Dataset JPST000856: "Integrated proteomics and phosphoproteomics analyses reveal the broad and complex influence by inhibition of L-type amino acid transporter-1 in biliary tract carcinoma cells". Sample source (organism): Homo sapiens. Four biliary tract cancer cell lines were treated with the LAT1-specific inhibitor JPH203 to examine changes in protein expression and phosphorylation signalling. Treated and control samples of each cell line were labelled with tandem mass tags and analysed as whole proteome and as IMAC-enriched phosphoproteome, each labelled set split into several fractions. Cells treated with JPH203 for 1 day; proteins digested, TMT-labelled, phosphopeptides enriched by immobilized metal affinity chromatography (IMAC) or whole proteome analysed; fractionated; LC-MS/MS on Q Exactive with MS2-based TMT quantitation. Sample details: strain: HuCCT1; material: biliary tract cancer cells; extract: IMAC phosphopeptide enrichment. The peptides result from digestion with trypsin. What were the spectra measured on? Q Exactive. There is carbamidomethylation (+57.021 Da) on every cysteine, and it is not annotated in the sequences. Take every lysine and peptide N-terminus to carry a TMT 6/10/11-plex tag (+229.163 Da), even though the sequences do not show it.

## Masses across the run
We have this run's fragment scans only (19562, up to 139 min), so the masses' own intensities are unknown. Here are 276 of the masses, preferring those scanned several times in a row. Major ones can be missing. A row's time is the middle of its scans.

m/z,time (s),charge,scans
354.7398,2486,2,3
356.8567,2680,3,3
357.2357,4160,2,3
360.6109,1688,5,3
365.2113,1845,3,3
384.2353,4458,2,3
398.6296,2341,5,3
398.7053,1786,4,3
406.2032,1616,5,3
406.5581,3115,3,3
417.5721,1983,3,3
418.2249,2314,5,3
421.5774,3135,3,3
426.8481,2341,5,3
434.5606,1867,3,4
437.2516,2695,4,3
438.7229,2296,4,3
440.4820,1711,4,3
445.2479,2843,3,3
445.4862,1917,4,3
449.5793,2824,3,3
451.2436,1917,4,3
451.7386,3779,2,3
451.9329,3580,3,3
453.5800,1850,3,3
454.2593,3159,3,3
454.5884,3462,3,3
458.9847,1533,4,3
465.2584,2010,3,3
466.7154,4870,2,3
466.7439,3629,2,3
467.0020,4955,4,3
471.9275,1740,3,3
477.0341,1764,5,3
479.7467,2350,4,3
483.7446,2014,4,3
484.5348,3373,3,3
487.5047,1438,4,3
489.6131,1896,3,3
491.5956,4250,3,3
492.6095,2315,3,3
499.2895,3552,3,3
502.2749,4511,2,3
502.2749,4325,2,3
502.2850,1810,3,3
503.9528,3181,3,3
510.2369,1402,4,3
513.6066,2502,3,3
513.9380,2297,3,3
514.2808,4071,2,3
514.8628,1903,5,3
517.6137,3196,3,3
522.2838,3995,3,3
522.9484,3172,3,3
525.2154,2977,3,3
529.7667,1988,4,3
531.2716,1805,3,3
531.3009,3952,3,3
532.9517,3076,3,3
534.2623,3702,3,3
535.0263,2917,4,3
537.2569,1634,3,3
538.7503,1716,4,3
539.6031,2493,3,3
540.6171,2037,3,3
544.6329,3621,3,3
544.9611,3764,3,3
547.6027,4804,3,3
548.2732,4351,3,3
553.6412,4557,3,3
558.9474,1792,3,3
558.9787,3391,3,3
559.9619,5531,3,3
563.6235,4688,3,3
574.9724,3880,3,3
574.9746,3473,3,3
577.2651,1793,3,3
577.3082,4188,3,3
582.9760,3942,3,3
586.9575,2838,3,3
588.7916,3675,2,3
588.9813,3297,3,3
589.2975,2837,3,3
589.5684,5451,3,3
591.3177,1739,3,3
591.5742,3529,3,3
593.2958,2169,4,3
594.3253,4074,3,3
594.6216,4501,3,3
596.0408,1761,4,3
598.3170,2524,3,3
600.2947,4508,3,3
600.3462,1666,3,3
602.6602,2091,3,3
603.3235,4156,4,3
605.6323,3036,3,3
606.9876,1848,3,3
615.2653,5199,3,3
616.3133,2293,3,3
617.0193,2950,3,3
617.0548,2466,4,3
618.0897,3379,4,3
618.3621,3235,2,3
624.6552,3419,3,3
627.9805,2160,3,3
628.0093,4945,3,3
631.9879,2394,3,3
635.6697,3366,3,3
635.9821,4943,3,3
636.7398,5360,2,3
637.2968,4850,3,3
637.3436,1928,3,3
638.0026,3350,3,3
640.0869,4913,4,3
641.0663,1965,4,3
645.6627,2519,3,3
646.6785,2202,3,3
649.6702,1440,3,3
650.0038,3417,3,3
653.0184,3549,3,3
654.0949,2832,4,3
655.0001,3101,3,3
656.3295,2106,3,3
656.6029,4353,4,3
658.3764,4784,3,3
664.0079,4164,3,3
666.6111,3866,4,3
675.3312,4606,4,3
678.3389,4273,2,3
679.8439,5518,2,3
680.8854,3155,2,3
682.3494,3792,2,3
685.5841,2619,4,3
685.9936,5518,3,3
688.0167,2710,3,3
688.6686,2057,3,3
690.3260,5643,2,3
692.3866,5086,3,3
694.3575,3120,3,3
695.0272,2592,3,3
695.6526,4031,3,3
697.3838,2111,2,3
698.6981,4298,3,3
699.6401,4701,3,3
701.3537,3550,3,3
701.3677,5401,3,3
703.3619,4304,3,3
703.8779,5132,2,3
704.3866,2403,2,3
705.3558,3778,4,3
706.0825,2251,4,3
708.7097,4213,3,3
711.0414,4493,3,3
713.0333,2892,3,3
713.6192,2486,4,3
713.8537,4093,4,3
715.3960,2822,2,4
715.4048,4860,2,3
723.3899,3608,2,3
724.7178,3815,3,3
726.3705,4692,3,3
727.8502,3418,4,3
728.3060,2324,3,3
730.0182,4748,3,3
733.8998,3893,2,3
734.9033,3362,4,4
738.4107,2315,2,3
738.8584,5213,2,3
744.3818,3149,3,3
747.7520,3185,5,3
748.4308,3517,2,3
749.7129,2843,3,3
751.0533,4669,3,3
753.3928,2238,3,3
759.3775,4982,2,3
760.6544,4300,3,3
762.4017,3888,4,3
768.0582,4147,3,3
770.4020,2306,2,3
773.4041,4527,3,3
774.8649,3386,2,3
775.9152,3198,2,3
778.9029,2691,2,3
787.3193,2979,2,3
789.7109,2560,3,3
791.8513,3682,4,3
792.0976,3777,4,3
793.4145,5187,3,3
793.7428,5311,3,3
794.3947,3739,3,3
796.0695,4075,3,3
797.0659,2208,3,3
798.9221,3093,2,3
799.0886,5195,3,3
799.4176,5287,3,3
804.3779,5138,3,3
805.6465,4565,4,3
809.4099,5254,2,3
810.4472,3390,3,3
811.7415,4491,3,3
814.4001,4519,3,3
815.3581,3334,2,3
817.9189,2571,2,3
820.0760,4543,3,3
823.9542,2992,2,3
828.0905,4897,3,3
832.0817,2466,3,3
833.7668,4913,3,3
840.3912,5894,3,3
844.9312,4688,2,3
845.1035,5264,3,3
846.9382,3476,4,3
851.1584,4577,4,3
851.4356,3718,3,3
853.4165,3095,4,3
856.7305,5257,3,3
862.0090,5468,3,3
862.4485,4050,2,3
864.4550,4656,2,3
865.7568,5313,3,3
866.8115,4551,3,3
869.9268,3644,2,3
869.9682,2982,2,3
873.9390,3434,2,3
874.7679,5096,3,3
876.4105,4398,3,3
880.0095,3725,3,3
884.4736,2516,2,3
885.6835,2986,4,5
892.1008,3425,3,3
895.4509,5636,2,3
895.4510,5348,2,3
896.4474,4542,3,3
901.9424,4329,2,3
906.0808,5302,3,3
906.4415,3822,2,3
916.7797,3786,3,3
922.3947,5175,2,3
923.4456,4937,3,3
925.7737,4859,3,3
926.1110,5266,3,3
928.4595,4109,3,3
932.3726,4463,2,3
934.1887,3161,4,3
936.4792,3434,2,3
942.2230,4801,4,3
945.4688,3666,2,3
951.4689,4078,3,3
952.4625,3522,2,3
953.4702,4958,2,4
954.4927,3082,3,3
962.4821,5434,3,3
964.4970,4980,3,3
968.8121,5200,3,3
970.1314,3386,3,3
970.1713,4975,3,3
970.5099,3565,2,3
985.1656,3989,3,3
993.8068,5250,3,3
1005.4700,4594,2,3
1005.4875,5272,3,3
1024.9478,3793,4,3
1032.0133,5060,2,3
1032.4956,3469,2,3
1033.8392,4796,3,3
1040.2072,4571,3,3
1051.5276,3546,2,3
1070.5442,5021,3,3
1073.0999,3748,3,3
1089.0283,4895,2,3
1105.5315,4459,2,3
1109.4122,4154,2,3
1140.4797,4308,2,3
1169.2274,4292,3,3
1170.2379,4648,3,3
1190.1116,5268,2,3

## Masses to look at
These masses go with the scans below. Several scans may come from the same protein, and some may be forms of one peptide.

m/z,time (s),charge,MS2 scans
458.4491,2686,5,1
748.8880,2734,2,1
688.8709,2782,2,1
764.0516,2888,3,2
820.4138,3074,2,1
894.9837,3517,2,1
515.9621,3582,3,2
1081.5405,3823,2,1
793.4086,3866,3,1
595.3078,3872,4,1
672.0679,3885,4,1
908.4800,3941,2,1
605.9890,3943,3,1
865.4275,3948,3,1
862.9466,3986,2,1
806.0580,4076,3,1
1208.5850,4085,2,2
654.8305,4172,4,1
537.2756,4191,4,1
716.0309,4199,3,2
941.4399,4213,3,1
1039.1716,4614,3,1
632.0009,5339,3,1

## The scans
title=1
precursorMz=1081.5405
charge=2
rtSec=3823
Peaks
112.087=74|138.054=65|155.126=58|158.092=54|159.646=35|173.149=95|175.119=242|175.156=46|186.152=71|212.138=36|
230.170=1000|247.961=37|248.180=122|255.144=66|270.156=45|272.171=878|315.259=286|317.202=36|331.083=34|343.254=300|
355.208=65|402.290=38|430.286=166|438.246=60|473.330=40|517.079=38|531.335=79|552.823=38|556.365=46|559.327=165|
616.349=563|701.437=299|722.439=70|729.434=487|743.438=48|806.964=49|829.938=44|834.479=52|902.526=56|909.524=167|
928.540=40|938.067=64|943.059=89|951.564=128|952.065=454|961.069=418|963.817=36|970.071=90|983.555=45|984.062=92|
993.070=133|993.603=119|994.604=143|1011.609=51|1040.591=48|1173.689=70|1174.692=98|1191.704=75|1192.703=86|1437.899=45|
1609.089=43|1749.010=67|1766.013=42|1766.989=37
Peak annotations: 175.119 y1, 272.171 y2, 343.254 b1, 430.286 b2, 559.327 b3, 616.349 b4, 729.434 b5, 158.092 y1-17, 255.144 y2-17, 355.208 y3-98, 909.524 b7-98, 315.259 a1, 402.290 a2, 531.335 a3, 701.437 a5, 556.365 internal-PTK, 112.087 Imm-R-17, 230.170 whole tag
Sequence: ISEGLPT[Phospho]PTKM[Oxidation]T[Phospho]PR - 0.90; ISEGLPTPT[Phospho]KM[Oxidation]T[Phospho]PR - 0.05
From: Retinoblastoma-associated protein (RB1, P06400)

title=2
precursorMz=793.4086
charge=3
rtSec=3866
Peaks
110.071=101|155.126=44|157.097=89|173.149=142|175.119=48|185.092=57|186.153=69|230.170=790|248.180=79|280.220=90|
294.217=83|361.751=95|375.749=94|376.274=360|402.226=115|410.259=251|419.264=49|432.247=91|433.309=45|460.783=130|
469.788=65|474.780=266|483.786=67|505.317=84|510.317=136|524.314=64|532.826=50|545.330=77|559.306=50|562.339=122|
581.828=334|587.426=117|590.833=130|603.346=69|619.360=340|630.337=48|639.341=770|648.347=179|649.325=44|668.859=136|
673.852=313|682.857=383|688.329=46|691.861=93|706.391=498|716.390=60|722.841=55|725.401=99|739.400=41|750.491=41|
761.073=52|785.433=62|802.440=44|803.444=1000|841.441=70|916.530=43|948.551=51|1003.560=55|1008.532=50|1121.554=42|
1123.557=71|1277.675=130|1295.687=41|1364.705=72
Peak annotations: 376.274 y1, 505.317 y2, 562.339 y3, 619.360 y4, 706.391 y5, 803.444 y6, 402.226 y6(2+), 916.530 y7, 1003.560 y8, 587.426 b1, 294.217 b1(2+), 750.491 b2, 375.749 b2(2+), 688.329 b7(2+), 785.433 y6-18, 410.259 b3-98(2+), 948.551 b4-98, 474.780 b4-98(2+), 524.314 b5-98(2+), 581.828 b6-98(2+), 1277.675 b7-98, 639.341 b7-98(2+), 1364.705 b8-98, 682.857 b8-98(2+), 722.841 b8-18(2+), 739.400 b9-98(2+), 157.097 internal-PS-28, 185.092 internal-PS, 230.170 whole tag
Sequence: KYS[Phospho]EVDDSLPSGGEK - 0.99
From: CTD small phosphatase-like protein 2 (CTDSPL2, Q05D32)

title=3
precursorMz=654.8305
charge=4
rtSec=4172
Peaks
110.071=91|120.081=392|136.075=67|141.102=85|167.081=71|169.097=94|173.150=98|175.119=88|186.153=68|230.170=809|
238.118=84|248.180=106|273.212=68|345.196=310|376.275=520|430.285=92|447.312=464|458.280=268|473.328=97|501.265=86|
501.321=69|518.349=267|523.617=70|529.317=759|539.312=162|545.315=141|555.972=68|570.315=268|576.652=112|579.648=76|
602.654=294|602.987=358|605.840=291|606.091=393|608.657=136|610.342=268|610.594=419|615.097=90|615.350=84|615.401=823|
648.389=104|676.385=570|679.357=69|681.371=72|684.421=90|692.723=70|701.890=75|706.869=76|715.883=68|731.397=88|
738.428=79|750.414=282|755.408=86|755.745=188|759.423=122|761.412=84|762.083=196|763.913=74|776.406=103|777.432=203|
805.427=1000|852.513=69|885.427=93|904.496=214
Peak annotations: 376.275 y1, 447.312 y2, 518.349 y3, 615.401 y4, 345.196 b1, 458.280 b2, 529.317 b3, 676.385 b4, 805.427 b5, 904.496 b6, 684.421 y5-98, 852.513 y7-98, 706.869 b11-98(2+), 430.285 a2, 501.321 a3, 648.389 a4, 777.432 a5, 141.102 internal-PA-28, 169.097 internal-PA, 120.081 Imm-F, 230.170 whole tag
Sequence: DLAFEVPERGS[Phospho]RPAS[Phospho]PAAK - 0.99
From: KAT8 regulatory NSL complex subunit 3 (KANSL3, Q9P2N6)

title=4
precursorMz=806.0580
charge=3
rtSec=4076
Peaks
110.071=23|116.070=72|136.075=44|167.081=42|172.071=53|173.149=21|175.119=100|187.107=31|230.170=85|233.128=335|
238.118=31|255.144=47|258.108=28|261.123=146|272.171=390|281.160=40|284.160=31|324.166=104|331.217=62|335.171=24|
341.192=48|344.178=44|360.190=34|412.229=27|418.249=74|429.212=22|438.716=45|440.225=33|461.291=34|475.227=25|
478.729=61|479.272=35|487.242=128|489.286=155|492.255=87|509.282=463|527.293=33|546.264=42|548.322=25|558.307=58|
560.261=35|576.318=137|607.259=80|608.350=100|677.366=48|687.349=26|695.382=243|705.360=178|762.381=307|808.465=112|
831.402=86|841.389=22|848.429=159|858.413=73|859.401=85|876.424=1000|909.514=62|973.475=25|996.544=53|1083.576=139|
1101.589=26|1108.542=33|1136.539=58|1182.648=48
Peak annotations: 175.119 y1, 272.171 y2, 607.259 y5, 331.217 b1, 418.249 b2, 489.286 b3, 576.318 b4, 705.360 b5, 762.381 b6, 876.424 b7, 973.475 b8, 1136.539 b9, 255.144 y2-17, 341.192 y3-98, 412.229 y4-98, 509.282 y5-98, 608.350 y6-98, 695.382 y7-98, 808.465 y8-98, 909.514 y9-98, 996.544 y10-98, 1083.576 y11-98, 1182.648 y12-98, 558.307 b4-18, 687.349 b5-18, 858.413 b7-18, 859.401 b7-17, 461.291 a3, 548.322 a4, 677.366 a5, 848.429 a7, 1108.542 a9, 172.071 internal-GN, 187.107 internal-VS, 233.128 internal-PY-28, 261.123 internal-PY, 284.160 internal-SVP, 360.190 internal-PYV, 136.075 Imm-Y, 230.170 whole tag
Sequence: TSASEGNPYVSSTLSVPAS[Phospho]PR - 0.99
From: Pleckstrin homology-like domain family B member 2 (PHLDB2, Q86SQ0)

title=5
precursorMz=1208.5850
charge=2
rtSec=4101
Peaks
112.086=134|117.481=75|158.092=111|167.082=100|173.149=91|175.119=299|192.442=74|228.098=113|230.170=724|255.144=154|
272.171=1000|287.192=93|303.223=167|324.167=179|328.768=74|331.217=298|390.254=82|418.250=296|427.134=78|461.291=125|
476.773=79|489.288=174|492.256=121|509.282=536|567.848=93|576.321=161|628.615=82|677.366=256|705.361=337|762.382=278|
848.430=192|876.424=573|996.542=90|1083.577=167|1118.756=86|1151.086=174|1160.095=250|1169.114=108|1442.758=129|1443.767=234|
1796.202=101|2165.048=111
Same neutral mass as scan 4, in a different charge state and at about the same time. Recurring here: scan 4's b2, b3, b4, b5, b6, b7, y1 and y2.
Peak annotations: 175.119 y1, 272.171 y2, 331.217 b1, 418.250 b2, 489.288 b3, 576.321 b4, 705.361 b5, 762.382 b6, 876.424 b7, 158.092 y1-17, 255.144 y2-17, 509.282 y5-98, 996.542 y10-98, 1083.577 y11-98, 1442.758 y14-98, 303.223 a1, 390.254 a2, 461.291 a3, 677.366 a5, 848.430 a7, 112.086 Imm-R-17, 230.170 whole tag
Sequence: TSASEGNPYVSSTLSVPAS[Phospho]PR - 0.90
From: Pleckstrin homology-like domain family B member 2 (PHLDB2, Q86SQ0)

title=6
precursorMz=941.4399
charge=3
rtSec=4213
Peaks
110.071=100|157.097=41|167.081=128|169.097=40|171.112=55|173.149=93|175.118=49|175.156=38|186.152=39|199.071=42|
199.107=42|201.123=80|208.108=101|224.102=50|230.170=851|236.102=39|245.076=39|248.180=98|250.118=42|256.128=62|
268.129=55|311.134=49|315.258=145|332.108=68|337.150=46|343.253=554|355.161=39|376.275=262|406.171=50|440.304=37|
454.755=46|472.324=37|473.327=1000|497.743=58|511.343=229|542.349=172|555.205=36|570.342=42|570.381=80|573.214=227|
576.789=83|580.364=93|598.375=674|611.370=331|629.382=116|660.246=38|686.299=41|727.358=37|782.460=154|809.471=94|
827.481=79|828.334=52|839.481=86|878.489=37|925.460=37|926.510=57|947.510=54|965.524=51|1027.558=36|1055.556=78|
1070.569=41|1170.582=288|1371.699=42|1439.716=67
Peak annotations: 376.275 y1, 473.327 y2, 727.358 y4, 925.460 y6, 343.253 b1, 440.304 b2, 511.343 b3, 598.375 b4, 782.460 b6, 839.481 b7, 926.510 b8, 1055.556 b9, 1170.582 b10, 542.349 y3-98, 629.382 y4-98, 827.481 y6-98, 497.743 y7-98(2+), 580.364 b4-18, 1439.716 b13-18, 315.258 a1, 570.381 a4, 1027.558 a9, 169.097 internal-PA, 171.112 internal-PT-28, 199.107 internal-PT, 201.123 internal-LS, 245.076 internal-ED, 256.128 internal-PAS, 332.108 internal-SED, 573.214 internal-PSGSED, 230.170 whole tag
Sequence: LPASPSGSEDLSSVSSS[Phospho]PTSS[Phospho]PK - 0.70; LPASPSGSEDLSSVS[Phospho]SSPTSS[Phospho]PK - 0.10; LPASPSGSEDLSSVSS[Phospho]SPTSS[Phospho]PK - 0.05; LPASPSGSEDLSS[Phospho]VSSSPTSS[Phospho]PK - 0.05
From: KAT8 regulatory NSL complex subunit 3 (KANSL3, Q9P2N6)

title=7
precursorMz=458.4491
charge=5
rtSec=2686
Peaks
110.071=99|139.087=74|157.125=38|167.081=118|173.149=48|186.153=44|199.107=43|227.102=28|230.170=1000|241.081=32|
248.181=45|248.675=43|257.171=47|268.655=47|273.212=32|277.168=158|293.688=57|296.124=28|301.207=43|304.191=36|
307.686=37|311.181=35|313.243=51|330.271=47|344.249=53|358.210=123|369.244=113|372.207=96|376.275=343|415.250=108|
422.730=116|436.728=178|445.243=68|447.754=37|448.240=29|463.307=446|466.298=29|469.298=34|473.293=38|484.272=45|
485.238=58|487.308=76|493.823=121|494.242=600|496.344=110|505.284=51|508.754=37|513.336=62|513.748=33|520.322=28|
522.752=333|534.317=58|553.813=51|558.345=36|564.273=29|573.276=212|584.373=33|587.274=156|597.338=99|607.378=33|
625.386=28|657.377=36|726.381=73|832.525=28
Peak annotations: nothing assigned
Sequence: unassigned

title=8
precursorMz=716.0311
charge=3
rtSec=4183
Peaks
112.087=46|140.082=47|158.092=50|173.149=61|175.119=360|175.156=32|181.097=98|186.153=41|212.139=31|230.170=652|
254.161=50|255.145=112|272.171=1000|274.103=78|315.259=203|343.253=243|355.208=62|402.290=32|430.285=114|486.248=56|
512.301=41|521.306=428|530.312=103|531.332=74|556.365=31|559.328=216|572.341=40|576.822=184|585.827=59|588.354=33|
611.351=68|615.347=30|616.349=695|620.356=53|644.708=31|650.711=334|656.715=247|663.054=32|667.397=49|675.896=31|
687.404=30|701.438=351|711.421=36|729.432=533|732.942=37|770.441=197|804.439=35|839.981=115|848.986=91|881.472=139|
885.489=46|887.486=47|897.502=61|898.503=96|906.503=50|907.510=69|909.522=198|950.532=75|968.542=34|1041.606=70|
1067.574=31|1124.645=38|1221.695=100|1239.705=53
Against scan 1, this peptide measures about 15.99 Da lighter. The peaks in common include that scan's b1, b2, b3, b4, b5, y1 and y2.
Peak annotations: 175.119 y1, 272.171 y2, 343.253 b1, 430.285 b2, 559.328 b3, 616.349 b4, 729.432 b5, 158.092 y1-17, 254.161 y2-18, 255.145 y2-17, 355.208 y3-98, 486.248 y4-98, 1041.606 y7-98, 521.306 y7-98(2+), 711.421 b5-18, 909.522 b7-98, 732.942 b10-98(2+), 315.259 a1, 402.290 a2, 531.332 a3, 588.354 a4, 701.438 a5, 274.103 internal-SEG, 556.365 internal-PTK, 687.404 internal-PTKM, 112.087 Imm-R-17, 230.170 whole tag
Sequence: ISEGLPT[Phospho]PTKMT[Phospho]PR - 0.99
From: Retinoblastoma-associated protein (RB1, P06400)

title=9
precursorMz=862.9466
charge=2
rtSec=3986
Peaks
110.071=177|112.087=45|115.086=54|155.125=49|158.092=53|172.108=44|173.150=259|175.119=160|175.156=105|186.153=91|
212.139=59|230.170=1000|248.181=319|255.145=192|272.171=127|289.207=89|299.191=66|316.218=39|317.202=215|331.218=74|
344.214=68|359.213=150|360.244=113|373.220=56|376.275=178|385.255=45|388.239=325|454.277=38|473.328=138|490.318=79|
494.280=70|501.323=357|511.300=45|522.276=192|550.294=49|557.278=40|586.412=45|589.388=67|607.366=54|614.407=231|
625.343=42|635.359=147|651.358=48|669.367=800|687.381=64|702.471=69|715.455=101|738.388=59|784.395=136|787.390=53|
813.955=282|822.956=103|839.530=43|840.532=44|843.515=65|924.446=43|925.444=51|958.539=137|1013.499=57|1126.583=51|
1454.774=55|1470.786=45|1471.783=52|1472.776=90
Peak annotations: 175.119 y1, 272.171 y2, 385.255 y3, 317.202 b1, 388.239 b2, 501.323 b3, 614.407 b4, 715.455 b5, 843.515 b6, 958.539 b7, 158.092 y1-17, 255.145 y2-17, 454.277 y4-18, 511.300 y5-18, 669.367 y7-98, 784.395 y8-98, 1013.499 y10-98, 1126.583 y11-98, 289.207 a1, 360.244 a2, 473.328 a3, 586.412 a4, 813.955 precursor-98(2+), 112.087 Imm-R-17, 230.170 whole tag
Sequence: SALLTQN[Deamidated]GT[Phospho]GSLPR - 0.90
From: Pleckstrin homology-like domain family B member 1 (PHLDB1, Q86UU1)

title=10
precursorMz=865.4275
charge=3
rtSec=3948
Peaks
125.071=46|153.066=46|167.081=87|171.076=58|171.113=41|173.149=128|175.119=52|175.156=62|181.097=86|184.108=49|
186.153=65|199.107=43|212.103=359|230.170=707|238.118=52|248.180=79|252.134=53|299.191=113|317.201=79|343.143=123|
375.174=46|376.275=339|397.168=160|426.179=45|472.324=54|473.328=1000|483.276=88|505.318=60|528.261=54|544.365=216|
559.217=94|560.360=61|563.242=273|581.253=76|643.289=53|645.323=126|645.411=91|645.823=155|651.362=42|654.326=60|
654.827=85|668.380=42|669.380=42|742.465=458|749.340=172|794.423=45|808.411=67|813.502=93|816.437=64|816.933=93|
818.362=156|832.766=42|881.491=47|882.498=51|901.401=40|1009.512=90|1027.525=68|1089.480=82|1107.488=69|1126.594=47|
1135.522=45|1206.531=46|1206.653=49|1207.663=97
Peak annotations: 376.275 y1, 505.318 y2, 668.380 y3, 881.491 y5, 1206.653 y8, 528.261 b4-98, 643.289 b5-98, 645.323 b9-98(2+), 230.170 whole tag, 645.823 b9-98(2+) M+1, 669.380 y3 M+1, 882.498 y5 M+1, 1207.663 y8 M+1
Sequence: GGS[Phospho]DDSSKDPIDVNYEK picked at isotope +1 - 0.70; GGSDDS[Phospho]SKDPIDVNYEK picked at isotope +1 - 0.10
From: Poly [ADP-ribose] polymerase 1 (PARP1, P09874), if the peptide is right

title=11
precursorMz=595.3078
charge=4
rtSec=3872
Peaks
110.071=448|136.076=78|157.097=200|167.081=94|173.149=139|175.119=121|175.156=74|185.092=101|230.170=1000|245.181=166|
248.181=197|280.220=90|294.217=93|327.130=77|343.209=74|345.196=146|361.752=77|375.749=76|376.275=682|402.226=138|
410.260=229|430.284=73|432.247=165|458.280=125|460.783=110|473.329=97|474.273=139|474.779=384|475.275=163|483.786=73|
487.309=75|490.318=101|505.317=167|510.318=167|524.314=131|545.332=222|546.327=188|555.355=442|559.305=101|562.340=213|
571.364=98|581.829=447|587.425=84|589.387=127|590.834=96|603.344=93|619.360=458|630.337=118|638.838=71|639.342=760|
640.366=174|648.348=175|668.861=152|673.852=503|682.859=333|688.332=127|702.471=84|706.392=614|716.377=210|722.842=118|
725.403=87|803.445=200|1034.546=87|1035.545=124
The same neutral mass as scan 2, at another charge and at about the same time. Recurring here: scan 2's b7(2+), y1, y2, y3, y4, y5, y6 and y6(2+).
Peak annotations: 376.275 y1, 505.317 y2, 562.340 y3, 619.360 y4, 706.392 y5, 803.445 y6, 402.226 y6(2+), 587.425 b1, 294.217 b1(2+), 375.749 b2(2+), 688.332 b7(2+), 487.309 y2-18, 410.260 b3-98(2+), 474.779 b4-98(2+), 524.314 b5-98(2+), 581.829 b6-98(2+), 639.342 b7-98(2+), 682.859 b8-98(2+), 722.842 b8-18(2+), 157.097 internal-PS-28, 167.081 internal-PS-18, 185.092 internal-PS, 136.076 Imm-Y, 230.170 whole tag
Sequence: KYS[Phospho]EVDDSLPSGGEK - 0.99
From: CTD small phosphatase-like protein 2 (CTDSPL2, Q05D32)

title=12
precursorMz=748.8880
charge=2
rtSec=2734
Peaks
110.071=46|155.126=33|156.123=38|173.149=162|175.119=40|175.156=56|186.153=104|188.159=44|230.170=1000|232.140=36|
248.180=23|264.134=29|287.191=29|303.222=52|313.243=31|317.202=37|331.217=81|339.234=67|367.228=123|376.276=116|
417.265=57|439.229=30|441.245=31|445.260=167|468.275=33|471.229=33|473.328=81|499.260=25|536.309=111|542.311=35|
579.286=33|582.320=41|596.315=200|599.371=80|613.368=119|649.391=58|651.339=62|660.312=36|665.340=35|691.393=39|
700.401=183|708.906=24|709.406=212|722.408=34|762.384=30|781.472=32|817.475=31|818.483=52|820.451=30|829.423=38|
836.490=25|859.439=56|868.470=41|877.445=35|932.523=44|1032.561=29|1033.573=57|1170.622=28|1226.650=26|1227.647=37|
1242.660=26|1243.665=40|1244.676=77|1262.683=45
Peak annotations: 376.276 y1, 536.309 y2, 649.391 y3, 367.228 b1, 468.275 b2, 582.320 b3, 817.475 y5-98, 1032.561 y7-98, 651.339 b4-98, 339.234 a1, 110.071 Imm-H, 230.170 whole tag
Sequence: HTNS[Phospho]VICK - 0.99
From: Protein sprouty homolog 4 (SPRY4, Q9C004)

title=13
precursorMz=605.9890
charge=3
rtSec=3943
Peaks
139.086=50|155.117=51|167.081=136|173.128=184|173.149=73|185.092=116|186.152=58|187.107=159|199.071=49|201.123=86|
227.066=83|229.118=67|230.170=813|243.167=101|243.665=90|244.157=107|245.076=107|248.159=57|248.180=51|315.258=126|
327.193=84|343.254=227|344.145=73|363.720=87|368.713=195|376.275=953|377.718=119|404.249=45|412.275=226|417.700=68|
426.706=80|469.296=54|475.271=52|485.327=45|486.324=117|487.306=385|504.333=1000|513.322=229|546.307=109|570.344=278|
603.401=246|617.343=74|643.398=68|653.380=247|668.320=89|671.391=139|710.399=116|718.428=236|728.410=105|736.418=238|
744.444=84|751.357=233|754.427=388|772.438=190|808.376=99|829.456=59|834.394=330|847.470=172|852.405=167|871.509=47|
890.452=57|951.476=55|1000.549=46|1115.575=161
Peak annotations: 376.275 y1, 504.333 y2, 603.401 y3, 718.428 y4, 847.470 y5, 343.254 b1, 668.320 b4, 486.324 y2-18, 487.306 y2-17, 244.157 y2-17(2+), 829.456 y5-18, 412.275 b2-98, 513.322 b3-98, 570.344 b4-98, 671.391 b5-98, 751.357 b5-18, 772.438 b6-98, 852.405 b6-18, 871.509 b7-98, 951.476 b7-18, 1000.549 b8-98, 1115.575 b9-98, 315.258 a1, 173.128 internal-TV-28, 201.123 internal-TV, 227.066 internal-ED-18, 229.118 internal-VE, 245.076 internal-ED, 344.145 internal-VED, 230.170 whole tag
Sequence: LS[Phospho]TGTTVEDVQK - 0.90; LST[Phospho]GTTVEDVQK - 0.10
From: Pleckstrin homology-like domain family B member 2 (PHLDB2, Q86SQ0)

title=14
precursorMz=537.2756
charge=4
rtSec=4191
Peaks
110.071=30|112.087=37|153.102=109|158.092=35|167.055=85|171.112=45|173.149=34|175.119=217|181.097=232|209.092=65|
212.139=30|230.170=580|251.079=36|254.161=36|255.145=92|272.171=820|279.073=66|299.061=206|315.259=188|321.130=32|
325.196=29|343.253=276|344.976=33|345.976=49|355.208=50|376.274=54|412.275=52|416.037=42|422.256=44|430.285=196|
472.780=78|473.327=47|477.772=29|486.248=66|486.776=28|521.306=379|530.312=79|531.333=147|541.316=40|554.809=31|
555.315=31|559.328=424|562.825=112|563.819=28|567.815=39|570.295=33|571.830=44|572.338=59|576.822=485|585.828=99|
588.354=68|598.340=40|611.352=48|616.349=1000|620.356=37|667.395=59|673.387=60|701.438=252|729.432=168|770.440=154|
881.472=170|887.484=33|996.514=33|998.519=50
Same neutral mass as scan 8, in a different charge state and at about the same time. Recurring here: scan 8's b1, b2, b3, b4, b5, y1 and y2.
Peak annotations: 175.119 y1, 272.171 y2, 570.295 y7(2+), 343.253 b1, 430.285 b2, 559.328 b3, 616.349 b4, 729.432 b5, 158.092 y1-17, 254.161 y2-18, 255.145 y2-17, 355.208 y3-98, 486.248 y4-98, 422.256 y5-98(2+), 472.780 y6-98(2+), 521.306 y7-98(2+), 412.275 b2-18, 541.316 b3-18, 598.340 b4-18, 315.259 a1, 531.333 a3, 588.354 a4, 701.438 a5, 171.112 internal-GL, 251.079 internal-PT[Phospho]-28, 279.073 internal-PT[Phospho], 112.087 Imm-R-17, 230.170 whole tag
Sequence: ISEGLPT[Phospho]PTKMT[Phospho]PR - 0.99
From: Retinoblastoma-associated protein (RB1, P06400)

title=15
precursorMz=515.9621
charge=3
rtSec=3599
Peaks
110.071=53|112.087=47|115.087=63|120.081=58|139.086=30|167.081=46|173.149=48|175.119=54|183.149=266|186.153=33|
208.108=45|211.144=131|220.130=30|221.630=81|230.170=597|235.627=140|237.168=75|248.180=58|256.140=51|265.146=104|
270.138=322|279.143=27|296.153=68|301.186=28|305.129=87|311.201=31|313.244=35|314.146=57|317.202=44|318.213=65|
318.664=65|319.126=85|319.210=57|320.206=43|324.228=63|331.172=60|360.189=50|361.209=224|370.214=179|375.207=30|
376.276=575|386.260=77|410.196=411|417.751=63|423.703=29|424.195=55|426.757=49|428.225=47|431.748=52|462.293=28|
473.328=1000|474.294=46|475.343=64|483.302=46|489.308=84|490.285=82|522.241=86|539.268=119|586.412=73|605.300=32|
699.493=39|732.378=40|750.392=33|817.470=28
Peak annotations: 376.276 y1, 473.328 y2, 237.168 y2(2+), 586.412 y3, 699.493 y4, 317.202 b1, 483.302 precursor-98(3+), 324.228 internal-ILP, 230.170 whole tag
Sequence: SSYLS[Phospho]ILPK - 0.50; SS[Phospho]YLSILPK - 0.30; SSY[Phospho]LSILPK - 0.20
From: Pleckstrin homology-like domain family B member 2 (PHLDB2, Q86SQ0)

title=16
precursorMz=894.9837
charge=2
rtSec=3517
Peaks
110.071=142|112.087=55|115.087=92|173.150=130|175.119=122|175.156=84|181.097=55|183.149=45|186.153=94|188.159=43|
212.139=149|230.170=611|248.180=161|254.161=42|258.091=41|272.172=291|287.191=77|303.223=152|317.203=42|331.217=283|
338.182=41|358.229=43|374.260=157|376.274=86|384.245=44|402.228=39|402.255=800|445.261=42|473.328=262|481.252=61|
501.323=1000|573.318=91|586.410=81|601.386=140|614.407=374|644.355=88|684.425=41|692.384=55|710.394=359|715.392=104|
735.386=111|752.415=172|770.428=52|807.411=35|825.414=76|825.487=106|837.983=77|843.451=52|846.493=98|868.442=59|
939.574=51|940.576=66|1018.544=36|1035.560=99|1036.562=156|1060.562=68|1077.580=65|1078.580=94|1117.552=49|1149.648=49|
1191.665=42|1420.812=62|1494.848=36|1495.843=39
Peak annotations: 175.119 y1, 272.172 y2, 331.217 b1, 402.255 b2, 501.323 b3, 614.407 b4, 939.574 b7, 254.161 y2-18, 752.415 y7-98, 1077.580 y10-98, 384.245 b2-18, 303.223 a1, 374.260 a2, 473.328 a3, 586.410 a4, 112.087 Imm-R-17, 230.170 whole tag
Sequence: TAVIPIN[Deamidated]GS[Phospho]PRTPR - 0.75
From: Retinoblastoma-associated protein (RB1, P06400), if the peptide is right

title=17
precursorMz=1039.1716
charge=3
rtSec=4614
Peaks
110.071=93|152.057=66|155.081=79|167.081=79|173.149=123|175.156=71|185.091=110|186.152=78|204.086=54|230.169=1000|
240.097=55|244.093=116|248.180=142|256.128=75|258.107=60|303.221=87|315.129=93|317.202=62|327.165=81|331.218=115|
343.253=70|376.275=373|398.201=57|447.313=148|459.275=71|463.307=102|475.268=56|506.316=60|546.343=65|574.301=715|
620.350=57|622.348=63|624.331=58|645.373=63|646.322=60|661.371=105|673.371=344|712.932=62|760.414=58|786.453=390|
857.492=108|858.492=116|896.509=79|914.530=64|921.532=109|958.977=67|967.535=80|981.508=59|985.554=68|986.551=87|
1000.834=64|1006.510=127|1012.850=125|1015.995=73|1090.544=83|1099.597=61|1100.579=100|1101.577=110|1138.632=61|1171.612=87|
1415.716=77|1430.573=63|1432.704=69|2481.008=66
Peak annotations: 376.275 y1, 447.313 y2, 331.218 b1, 459.275 b2, 574.301 b3, 673.371 b4, 786.453 b5, 857.492 b6, 985.554 b7, 1100.579 b8, 1171.612 b9, 958.977 y17-98(2+), 967.535 b7-18, 303.221 a1, 645.373 a4, 244.093 internal-AGD, 258.107 internal-DAA, 315.129 internal-AQD, 230.169 whole tag, 858.492 b6 M+1, 986.551 b7 M+1, 1101.577 b8 M+1
Sequence: TQDVLAQDAAGDNLEMMAPS[Phospho]RGSAK picked at isotope +1 - 0.50; TQDVLAQDAAGDNLEMMAPSRGS[Phospho]AK picked at isotope +1 - 0.40
From: Centrosomal protein of 131 kDa (CEP131, Q9UPN4)

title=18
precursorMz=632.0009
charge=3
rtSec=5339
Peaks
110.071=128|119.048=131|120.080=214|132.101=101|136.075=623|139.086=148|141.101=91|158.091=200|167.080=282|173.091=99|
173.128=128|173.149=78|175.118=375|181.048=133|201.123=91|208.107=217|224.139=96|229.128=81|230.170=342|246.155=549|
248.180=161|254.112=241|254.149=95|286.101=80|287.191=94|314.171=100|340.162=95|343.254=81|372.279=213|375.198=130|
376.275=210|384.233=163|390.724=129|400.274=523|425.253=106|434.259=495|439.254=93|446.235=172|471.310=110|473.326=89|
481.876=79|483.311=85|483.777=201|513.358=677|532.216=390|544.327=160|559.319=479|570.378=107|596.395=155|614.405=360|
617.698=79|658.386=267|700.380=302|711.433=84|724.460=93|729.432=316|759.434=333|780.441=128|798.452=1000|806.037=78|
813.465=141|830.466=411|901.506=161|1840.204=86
Peak annotations: 175.118 y1, 246.155 y2, 375.198 y3, 446.235 y4, 559.319 y5, 658.386 y6, 759.434 y7, 830.466 y8, 901.506 y9, 287.191 b1, 400.274 b2, 513.358 b3, 614.405 b4, 729.432 b5, 158.091 y1-17, 229.128 y2-17, 596.395 b4-18, 798.452 b6-98, 372.279 a2, 173.091 internal-AT, 173.128 internal-TV-28, 201.123 internal-TV, 314.171 internal-LAE, 230.170 whole tag
Sequence: GLLTDS[Phospho]PAATVLAEAR - 0.99
From: Pleckstrin homology-like domain family B member 1 (PHLDB1, Q86UU1)

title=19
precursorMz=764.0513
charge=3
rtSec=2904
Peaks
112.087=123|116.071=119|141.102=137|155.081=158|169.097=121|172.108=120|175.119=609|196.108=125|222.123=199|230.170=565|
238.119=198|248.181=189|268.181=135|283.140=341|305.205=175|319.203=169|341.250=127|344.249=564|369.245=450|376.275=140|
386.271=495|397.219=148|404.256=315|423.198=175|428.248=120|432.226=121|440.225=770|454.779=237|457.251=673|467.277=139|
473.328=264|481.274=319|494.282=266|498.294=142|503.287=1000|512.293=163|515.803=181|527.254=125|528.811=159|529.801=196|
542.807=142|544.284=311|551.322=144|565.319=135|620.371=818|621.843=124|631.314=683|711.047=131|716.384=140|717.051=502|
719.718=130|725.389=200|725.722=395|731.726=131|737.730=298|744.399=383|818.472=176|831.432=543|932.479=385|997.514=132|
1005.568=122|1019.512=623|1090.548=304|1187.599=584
Peak annotations: 175.119 y1, 457.251 y4, 544.284 y5, 631.314 y6, 744.399 y7, 831.432 y8, 932.479 y9, 1019.512 y10, 1090.548 y11, 1187.599 y12, 386.271 b1, 319.203 b4(2+), 440.225 y4-17, 527.254 y5-17, 620.371 b4-17, 818.472 b6-17, 1005.568 b8-98, 503.287 b8-98(2+), 141.102 internal-PA-28, 155.081 internal-PG, 169.097 internal-PA, 283.140 internal-PGQ, 112.087 Imm-R-17, 230.170 whole tag
Sequence: RPPGPTTS[Phospho]PASTSLSSPGQR - 0.75; RPPGPTT[Phospho]SPASTSLSSPGQR - 0.20
From: 1-phosphatidylinositol 4,5-bisphosphate phosphodiesterase beta-3 (PLCB3, Q01970)

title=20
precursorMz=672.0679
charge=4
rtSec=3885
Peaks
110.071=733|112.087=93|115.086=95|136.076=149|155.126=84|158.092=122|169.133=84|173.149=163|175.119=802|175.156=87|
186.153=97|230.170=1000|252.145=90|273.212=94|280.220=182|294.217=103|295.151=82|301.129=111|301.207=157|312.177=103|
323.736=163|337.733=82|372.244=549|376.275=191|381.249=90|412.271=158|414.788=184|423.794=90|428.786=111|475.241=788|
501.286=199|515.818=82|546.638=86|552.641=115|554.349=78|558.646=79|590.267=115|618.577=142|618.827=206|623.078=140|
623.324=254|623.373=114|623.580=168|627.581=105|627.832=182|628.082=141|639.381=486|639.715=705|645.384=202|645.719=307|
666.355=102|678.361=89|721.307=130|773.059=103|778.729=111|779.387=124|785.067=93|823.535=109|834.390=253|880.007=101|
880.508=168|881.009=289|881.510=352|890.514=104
Peak annotations: 175.119 y1, 312.177 y2, 475.241 y3, 590.267 y4, 721.307 y5, 834.390 y6, 294.217 b1(2+), 337.733 b2(2+), 158.092 y1-17, 295.151 y2-17, 372.244 b3-98(2+), 428.786 b4-98(2+), 515.818 b6-98(2+), 110.071 Imm-H, 112.087 Imm-R-17, 136.076 Imm-Y, 230.170 whole tag
Sequence: KSS[Phospho]ISSIS[Phospho]GRDDLMDYHR - 0.45; KSS[Phospho]IS[Phospho]SISGRDDLMDYHR - 0.15; KSS[Phospho]ISS[Phospho]ISGRDDLMDYHR - 0.15; KSSISS[Phospho]IS[Phospho]GRDDLMDYHR - 0.05
From: Pleckstrin homology-like domain family B member 2 (PHLDB2, Q86SQ0), if the peptide is right

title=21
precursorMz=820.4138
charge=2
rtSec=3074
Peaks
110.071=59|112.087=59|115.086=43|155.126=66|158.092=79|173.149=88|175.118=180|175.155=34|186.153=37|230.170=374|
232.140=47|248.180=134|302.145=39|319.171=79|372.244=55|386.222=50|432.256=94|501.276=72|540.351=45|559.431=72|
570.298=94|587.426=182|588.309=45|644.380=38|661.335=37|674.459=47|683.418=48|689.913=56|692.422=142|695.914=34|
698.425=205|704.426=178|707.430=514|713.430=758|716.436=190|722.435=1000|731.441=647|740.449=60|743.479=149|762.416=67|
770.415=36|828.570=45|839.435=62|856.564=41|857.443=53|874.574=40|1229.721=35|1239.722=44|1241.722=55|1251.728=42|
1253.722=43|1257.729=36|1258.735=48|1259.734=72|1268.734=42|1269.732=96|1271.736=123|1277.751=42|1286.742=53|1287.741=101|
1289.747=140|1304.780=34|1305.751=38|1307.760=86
Peak annotations: 175.118 y1, 232.140 y2, 319.171 y3, 432.256 y4, 587.426 b1, 674.459 b2, 661.335 b7(2+), 158.092 y1-17, 302.145 y3-17, 501.276 y5-98, 588.309 y6-98, 743.479 b3-98, 856.564 b4-98, 559.431 a1, 112.087 Imm-R-17, 230.170 whole tag
Sequence: KSS[Phospho]ISS[Phospho]ISGR - 0.85; KSS[Phospho]IS[Phospho]SISGR - 0.10
From: Pleckstrin homology-like domain family B member 2 (PHLDB2, Q86SQ0)

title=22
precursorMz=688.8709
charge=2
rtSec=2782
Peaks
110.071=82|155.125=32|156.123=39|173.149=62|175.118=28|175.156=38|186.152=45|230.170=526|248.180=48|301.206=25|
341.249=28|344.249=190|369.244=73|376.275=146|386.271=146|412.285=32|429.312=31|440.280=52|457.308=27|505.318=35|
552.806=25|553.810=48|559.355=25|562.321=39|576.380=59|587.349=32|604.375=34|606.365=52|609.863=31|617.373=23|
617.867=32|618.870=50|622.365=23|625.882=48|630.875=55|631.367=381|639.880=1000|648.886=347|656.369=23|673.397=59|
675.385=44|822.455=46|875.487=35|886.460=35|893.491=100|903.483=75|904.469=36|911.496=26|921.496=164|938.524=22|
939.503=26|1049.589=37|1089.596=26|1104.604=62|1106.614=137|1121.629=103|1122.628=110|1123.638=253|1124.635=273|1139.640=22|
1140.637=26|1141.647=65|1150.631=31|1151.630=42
Peak annotations: 376.275 y1, 505.318 y2, 606.365 y3, 386.271 b1, 457.308 b2, 604.375 b3, 675.385 y4-98, 822.455 y5-98, 893.491 y6-98, 440.280 b2-17, 587.349 b3-17, 673.397 b4-98, 903.483 b6-98, 429.312 a2, 576.380 a3, 639.880 precursor-98(2+), 230.170 whole tag
Sequence: RAFS[Phospho]TEK - 0.98
From: Actin-related protein 10 (ACTR10, Q9NZ32)

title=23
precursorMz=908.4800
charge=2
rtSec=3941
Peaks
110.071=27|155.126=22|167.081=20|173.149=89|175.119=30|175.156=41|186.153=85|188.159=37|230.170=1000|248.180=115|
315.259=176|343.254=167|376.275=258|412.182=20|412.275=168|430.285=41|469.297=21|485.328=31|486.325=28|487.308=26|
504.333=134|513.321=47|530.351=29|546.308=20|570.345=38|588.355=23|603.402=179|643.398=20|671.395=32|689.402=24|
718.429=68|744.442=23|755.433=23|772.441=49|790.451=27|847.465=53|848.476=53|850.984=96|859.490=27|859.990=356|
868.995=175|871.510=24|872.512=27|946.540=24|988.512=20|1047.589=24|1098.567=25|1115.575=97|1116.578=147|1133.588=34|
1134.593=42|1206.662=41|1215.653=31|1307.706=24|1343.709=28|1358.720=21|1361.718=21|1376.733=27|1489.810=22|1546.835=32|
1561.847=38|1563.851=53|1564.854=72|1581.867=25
Peak annotations: 376.275 y1, 504.333 y2, 603.402 y3, 718.429 y4, 847.465 y5, 946.540 y6, 1047.589 y7, 343.254 b1, 430.285 b2, 588.355 b4, 486.325 y2-18, 487.308 y2-17, 412.275 b2-18, 513.321 b3-18, 570.345 b4-18, 671.395 b5-98, 772.441 b6-98, 871.510 b7-98, 1115.575 b9-98, 315.259 a1, 859.490 precursor-98(2+), 230.170 whole tag
Sequence: LSTGT[Phospho]TVEDVQK - 0.45; LSTGTT[Phospho]VEDVQK - 0.40; LST[Phospho]GTTVEDVQK - 0.10
From: Pleckstrin homology-like domain family B member 2 (PHLDB2, Q86SQ0)

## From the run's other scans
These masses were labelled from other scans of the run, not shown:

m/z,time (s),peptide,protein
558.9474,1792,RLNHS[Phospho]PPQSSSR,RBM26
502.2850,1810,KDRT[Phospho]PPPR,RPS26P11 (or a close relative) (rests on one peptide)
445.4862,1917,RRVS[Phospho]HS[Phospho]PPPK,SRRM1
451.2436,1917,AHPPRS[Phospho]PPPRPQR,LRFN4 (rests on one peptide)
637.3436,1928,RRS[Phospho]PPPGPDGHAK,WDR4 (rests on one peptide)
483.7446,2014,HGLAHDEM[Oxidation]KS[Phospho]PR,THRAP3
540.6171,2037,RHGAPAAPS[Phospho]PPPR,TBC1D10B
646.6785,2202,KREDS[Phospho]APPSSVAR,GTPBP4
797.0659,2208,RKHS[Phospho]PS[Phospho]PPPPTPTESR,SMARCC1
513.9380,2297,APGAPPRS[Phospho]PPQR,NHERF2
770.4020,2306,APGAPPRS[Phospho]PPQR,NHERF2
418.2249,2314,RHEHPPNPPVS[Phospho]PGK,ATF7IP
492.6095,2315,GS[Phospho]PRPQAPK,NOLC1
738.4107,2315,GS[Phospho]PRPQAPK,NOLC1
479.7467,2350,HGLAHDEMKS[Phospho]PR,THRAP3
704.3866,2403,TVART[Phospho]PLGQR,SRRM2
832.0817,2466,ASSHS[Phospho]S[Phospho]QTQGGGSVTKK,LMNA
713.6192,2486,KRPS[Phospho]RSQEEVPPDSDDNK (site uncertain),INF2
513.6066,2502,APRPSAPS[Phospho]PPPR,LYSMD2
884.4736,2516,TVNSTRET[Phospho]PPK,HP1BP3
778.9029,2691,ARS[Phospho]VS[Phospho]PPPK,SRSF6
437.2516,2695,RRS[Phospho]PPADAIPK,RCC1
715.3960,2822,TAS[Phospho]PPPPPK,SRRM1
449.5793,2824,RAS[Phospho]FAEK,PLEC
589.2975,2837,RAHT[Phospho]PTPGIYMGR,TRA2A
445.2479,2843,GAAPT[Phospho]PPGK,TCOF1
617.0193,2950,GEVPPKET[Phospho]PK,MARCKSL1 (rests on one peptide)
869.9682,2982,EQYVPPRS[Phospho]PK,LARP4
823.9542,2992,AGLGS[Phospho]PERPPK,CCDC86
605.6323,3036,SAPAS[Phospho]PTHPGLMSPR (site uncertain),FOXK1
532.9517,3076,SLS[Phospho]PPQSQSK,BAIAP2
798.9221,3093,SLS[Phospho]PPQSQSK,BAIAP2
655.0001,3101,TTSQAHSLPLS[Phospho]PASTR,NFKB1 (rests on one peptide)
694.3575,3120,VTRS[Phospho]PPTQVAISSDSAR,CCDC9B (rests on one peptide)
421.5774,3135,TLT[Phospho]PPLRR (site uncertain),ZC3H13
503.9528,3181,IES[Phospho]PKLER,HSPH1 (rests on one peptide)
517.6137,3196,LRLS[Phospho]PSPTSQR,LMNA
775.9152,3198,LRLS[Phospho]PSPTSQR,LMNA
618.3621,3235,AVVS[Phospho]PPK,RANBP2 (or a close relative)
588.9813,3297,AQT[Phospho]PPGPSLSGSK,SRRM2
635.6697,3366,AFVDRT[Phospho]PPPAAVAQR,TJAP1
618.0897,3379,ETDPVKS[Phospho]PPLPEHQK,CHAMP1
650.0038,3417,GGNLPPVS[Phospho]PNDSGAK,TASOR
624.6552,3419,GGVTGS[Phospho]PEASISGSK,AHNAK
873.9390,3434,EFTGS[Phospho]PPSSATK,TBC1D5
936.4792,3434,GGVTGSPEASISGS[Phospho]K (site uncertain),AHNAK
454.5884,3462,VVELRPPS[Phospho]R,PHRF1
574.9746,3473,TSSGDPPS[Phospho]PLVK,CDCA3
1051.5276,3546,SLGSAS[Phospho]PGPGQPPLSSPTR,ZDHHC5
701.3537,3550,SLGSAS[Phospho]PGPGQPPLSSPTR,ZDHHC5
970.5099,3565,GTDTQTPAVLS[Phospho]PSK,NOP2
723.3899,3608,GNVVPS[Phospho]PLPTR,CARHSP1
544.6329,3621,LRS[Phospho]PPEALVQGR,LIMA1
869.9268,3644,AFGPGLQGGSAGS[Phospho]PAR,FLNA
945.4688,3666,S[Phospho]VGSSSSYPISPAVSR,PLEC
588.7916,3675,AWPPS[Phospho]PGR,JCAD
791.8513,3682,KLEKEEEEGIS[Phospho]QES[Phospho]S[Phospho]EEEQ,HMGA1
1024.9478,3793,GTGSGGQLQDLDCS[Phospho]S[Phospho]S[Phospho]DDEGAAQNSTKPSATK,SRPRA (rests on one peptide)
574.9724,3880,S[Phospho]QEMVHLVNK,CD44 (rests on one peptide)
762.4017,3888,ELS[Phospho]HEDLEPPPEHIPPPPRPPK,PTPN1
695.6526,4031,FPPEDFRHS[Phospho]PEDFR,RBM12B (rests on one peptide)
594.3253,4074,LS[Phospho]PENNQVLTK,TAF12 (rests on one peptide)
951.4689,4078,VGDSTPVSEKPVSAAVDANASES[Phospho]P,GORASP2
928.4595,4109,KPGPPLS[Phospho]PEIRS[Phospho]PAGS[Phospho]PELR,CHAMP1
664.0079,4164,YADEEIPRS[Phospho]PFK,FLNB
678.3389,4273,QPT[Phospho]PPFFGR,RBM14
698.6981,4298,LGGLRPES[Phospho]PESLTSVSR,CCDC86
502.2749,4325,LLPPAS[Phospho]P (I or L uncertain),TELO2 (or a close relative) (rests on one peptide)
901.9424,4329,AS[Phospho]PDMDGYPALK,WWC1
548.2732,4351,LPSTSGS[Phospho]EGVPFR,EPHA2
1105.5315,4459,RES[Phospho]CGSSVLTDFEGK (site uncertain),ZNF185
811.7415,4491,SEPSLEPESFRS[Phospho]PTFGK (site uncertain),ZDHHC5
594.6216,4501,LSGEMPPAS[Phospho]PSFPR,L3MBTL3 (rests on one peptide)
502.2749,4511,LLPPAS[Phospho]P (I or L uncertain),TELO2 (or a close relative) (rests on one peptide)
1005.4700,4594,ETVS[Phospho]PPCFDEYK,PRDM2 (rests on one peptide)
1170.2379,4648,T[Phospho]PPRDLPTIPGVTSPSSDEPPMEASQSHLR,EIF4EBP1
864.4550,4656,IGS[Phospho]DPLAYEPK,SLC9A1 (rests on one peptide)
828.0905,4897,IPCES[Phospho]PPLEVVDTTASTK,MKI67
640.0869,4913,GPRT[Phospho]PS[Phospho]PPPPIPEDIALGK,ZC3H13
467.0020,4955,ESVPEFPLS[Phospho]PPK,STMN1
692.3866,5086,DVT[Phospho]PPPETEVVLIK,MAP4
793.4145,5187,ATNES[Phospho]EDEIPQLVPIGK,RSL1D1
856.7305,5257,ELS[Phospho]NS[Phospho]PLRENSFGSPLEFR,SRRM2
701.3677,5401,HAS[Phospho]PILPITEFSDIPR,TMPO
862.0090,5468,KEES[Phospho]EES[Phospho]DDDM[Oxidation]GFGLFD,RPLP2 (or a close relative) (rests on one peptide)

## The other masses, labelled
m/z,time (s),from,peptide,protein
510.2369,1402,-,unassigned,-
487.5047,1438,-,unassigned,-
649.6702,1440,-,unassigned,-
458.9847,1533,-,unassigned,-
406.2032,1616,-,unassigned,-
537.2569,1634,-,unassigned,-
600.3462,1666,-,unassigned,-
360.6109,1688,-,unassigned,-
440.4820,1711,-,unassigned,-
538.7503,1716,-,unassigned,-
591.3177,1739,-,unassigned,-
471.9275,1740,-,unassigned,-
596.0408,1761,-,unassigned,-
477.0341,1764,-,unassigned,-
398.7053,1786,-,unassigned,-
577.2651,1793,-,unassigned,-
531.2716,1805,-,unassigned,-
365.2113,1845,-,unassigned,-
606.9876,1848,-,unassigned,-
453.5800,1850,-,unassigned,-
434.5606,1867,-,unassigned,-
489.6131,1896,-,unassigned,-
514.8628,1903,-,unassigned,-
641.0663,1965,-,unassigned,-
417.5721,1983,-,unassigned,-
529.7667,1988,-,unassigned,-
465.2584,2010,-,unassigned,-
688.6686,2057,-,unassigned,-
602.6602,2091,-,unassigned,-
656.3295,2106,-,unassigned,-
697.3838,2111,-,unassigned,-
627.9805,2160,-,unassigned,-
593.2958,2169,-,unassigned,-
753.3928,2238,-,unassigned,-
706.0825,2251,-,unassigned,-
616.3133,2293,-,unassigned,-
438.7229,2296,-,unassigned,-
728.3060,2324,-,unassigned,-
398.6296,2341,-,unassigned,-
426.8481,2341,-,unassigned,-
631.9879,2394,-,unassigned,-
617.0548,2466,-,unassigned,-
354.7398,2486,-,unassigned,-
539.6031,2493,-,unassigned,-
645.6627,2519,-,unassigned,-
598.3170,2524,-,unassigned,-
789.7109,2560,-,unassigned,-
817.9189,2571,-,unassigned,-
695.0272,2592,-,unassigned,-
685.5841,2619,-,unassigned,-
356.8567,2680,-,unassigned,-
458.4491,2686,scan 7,unassigned,-
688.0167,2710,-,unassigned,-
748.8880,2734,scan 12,HTNS[Phospho]VICK,SPRY4
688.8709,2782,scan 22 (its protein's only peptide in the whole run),RAFS[Phospho]TEK,ACTR10 (rests on one peptide)
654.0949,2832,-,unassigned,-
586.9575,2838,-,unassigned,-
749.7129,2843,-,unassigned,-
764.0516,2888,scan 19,RPPGPTTS[Phospho]PASTSLSSPGQR (site uncertain),PLCB3
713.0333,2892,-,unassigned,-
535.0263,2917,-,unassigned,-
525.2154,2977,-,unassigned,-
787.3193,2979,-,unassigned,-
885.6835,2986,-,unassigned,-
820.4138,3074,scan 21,KSS[Phospho]ISS[Phospho]ISGR (site uncertain),PHLDB2
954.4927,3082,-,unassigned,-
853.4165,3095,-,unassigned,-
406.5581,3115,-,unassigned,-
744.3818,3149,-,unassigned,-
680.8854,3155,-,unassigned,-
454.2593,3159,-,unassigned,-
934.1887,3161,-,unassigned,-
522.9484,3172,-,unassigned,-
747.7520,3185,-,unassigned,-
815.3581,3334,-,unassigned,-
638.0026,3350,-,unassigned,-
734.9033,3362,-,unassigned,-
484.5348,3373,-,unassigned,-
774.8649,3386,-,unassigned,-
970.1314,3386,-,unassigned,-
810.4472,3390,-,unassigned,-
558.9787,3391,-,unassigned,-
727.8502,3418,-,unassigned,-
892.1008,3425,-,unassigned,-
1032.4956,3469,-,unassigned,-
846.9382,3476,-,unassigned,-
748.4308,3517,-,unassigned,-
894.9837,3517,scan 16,TAVIPIN[Deamidated]GS[Phospho]PRTPR (uncertain),"RB1, if the peptide is right"
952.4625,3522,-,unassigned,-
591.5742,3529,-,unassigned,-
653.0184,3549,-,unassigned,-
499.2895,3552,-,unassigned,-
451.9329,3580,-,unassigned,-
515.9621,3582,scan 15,SSYLS[Phospho]ILPK (site uncertain),PHLDB2
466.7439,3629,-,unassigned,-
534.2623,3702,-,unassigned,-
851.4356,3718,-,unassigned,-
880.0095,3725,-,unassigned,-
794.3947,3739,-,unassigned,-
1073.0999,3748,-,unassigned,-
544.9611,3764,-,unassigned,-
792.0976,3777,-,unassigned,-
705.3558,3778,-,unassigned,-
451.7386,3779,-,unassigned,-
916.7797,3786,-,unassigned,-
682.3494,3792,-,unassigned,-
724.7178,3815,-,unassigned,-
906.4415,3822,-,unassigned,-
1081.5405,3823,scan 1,ISEGLPT[Phospho]PTKM[Oxidation]T[Phospho]PR (site uncertain),RB1
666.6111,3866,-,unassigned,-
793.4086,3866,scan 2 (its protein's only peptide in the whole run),KYS[Phospho]EVDDSLPSGGEK,CTDSPL2 (rests on one peptide)
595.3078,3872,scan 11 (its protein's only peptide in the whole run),KYS[Phospho]EVDDSLPSGGEK,CTDSPL2 (rests on one peptide)
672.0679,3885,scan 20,KSS[Phospho]ISSIS[Phospho]GRDDLMDYHR (only a guess),"PHLDB2, if the peptide is right"
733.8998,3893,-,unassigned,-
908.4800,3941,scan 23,LSTGT[Phospho]TVEDVQK (site uncertain),PHLDB2
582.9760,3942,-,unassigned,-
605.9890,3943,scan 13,LS[Phospho]TGTTVEDVQK (site uncertain),PHLDB2
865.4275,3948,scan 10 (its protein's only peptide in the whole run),GGS[Phospho]DDSSKDPIDVNYEK picked at isotope +1 (uncertain),"PARP1, if the peptide is right (rests on one peptide)"
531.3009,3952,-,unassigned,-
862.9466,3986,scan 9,SALLTQN[Deamidated]GT[Phospho]GSLPR,PHLDB1
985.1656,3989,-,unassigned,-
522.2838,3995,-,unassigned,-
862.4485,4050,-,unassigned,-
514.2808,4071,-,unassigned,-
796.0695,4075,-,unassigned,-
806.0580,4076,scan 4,TSASEGNPYVSSTLSVPAS[Phospho]PR,PHLDB2
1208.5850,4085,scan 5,TSASEGNPYVSSTLSVPAS[Phospho]PR,PHLDB2
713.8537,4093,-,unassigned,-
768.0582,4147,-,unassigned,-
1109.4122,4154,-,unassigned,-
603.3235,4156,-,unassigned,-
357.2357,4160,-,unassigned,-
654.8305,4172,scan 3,DLAFEVPERGS[Phospho]RPAS[Phospho]PAAK,KANSL3
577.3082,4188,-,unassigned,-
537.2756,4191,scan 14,ISEGLPT[Phospho]PTKMT[Phospho]PR,RB1
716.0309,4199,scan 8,ISEGLPT[Phospho]PTKMT[Phospho]PR,RB1
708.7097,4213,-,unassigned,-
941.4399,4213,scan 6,LPASPSGSEDLSSVSSS[Phospho]PTSS[Phospho]PK (site uncertain),KANSL3
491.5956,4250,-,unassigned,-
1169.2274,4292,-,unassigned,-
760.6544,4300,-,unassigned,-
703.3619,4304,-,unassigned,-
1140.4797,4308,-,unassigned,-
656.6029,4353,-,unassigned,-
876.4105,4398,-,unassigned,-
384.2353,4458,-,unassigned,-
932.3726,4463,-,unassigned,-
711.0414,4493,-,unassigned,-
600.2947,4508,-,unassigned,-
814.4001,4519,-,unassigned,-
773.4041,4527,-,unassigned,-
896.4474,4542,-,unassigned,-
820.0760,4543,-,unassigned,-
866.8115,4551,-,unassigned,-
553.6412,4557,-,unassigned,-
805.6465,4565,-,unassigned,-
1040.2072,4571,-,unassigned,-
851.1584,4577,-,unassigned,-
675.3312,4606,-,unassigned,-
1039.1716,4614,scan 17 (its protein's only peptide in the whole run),TQDVLAQDAAGDNLEMMAPS[Phospho]RGSAK picked at isotope +1 (site uncertain),CEP131 (rests on one peptide)
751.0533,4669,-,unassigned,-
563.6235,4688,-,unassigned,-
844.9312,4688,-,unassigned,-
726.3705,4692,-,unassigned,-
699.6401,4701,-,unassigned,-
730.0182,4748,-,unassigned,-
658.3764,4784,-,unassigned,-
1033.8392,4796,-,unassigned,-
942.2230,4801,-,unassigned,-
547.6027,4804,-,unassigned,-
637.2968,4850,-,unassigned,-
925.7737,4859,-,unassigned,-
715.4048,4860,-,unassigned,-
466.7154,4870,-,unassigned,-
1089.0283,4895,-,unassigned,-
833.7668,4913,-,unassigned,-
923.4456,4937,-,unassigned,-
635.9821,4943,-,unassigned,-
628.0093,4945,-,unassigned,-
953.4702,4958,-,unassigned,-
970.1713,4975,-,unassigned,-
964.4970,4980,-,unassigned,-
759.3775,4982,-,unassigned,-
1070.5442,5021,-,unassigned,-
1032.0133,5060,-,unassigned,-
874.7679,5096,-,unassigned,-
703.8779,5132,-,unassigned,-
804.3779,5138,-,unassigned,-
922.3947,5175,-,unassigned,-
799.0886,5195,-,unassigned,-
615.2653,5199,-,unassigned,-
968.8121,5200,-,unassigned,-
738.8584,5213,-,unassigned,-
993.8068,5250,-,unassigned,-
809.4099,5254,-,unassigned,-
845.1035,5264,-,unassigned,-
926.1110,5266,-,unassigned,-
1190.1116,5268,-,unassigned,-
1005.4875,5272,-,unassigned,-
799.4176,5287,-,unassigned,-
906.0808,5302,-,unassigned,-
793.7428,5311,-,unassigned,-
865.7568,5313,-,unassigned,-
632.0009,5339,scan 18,GLLTDS[Phospho]PAATVLAEAR,PHLDB1
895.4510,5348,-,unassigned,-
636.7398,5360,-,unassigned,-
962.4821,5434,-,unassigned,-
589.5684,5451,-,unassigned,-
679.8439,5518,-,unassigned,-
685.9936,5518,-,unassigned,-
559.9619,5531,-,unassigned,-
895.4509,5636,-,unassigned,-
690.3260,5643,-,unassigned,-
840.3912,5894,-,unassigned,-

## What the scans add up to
- Scans 3 and 6: 2 peptides of KAT8 regulatory NSL complex subunit 3 (KANSL3, Q9P2N6). These scans cover residues 501-542 of its 904 residues.
- Scans 4, 5, 13, 15, 21 and 23: 4 peptides of Pleckstrin homology-like domain family B member 2 (PHLDB2, Q86SQ0). These scans cover residues 316-336, 413-422, 467-478 and 565-573 of its 1253 residues. Scan 20 may belong here too.
- Scans 9 and 18: 2 peptides of Pleckstrin homology-like domain family B member 1 (PHLDB1, Q86UU1). These scans cover residues 329-344 and 1007-1020 of its 1377 residues.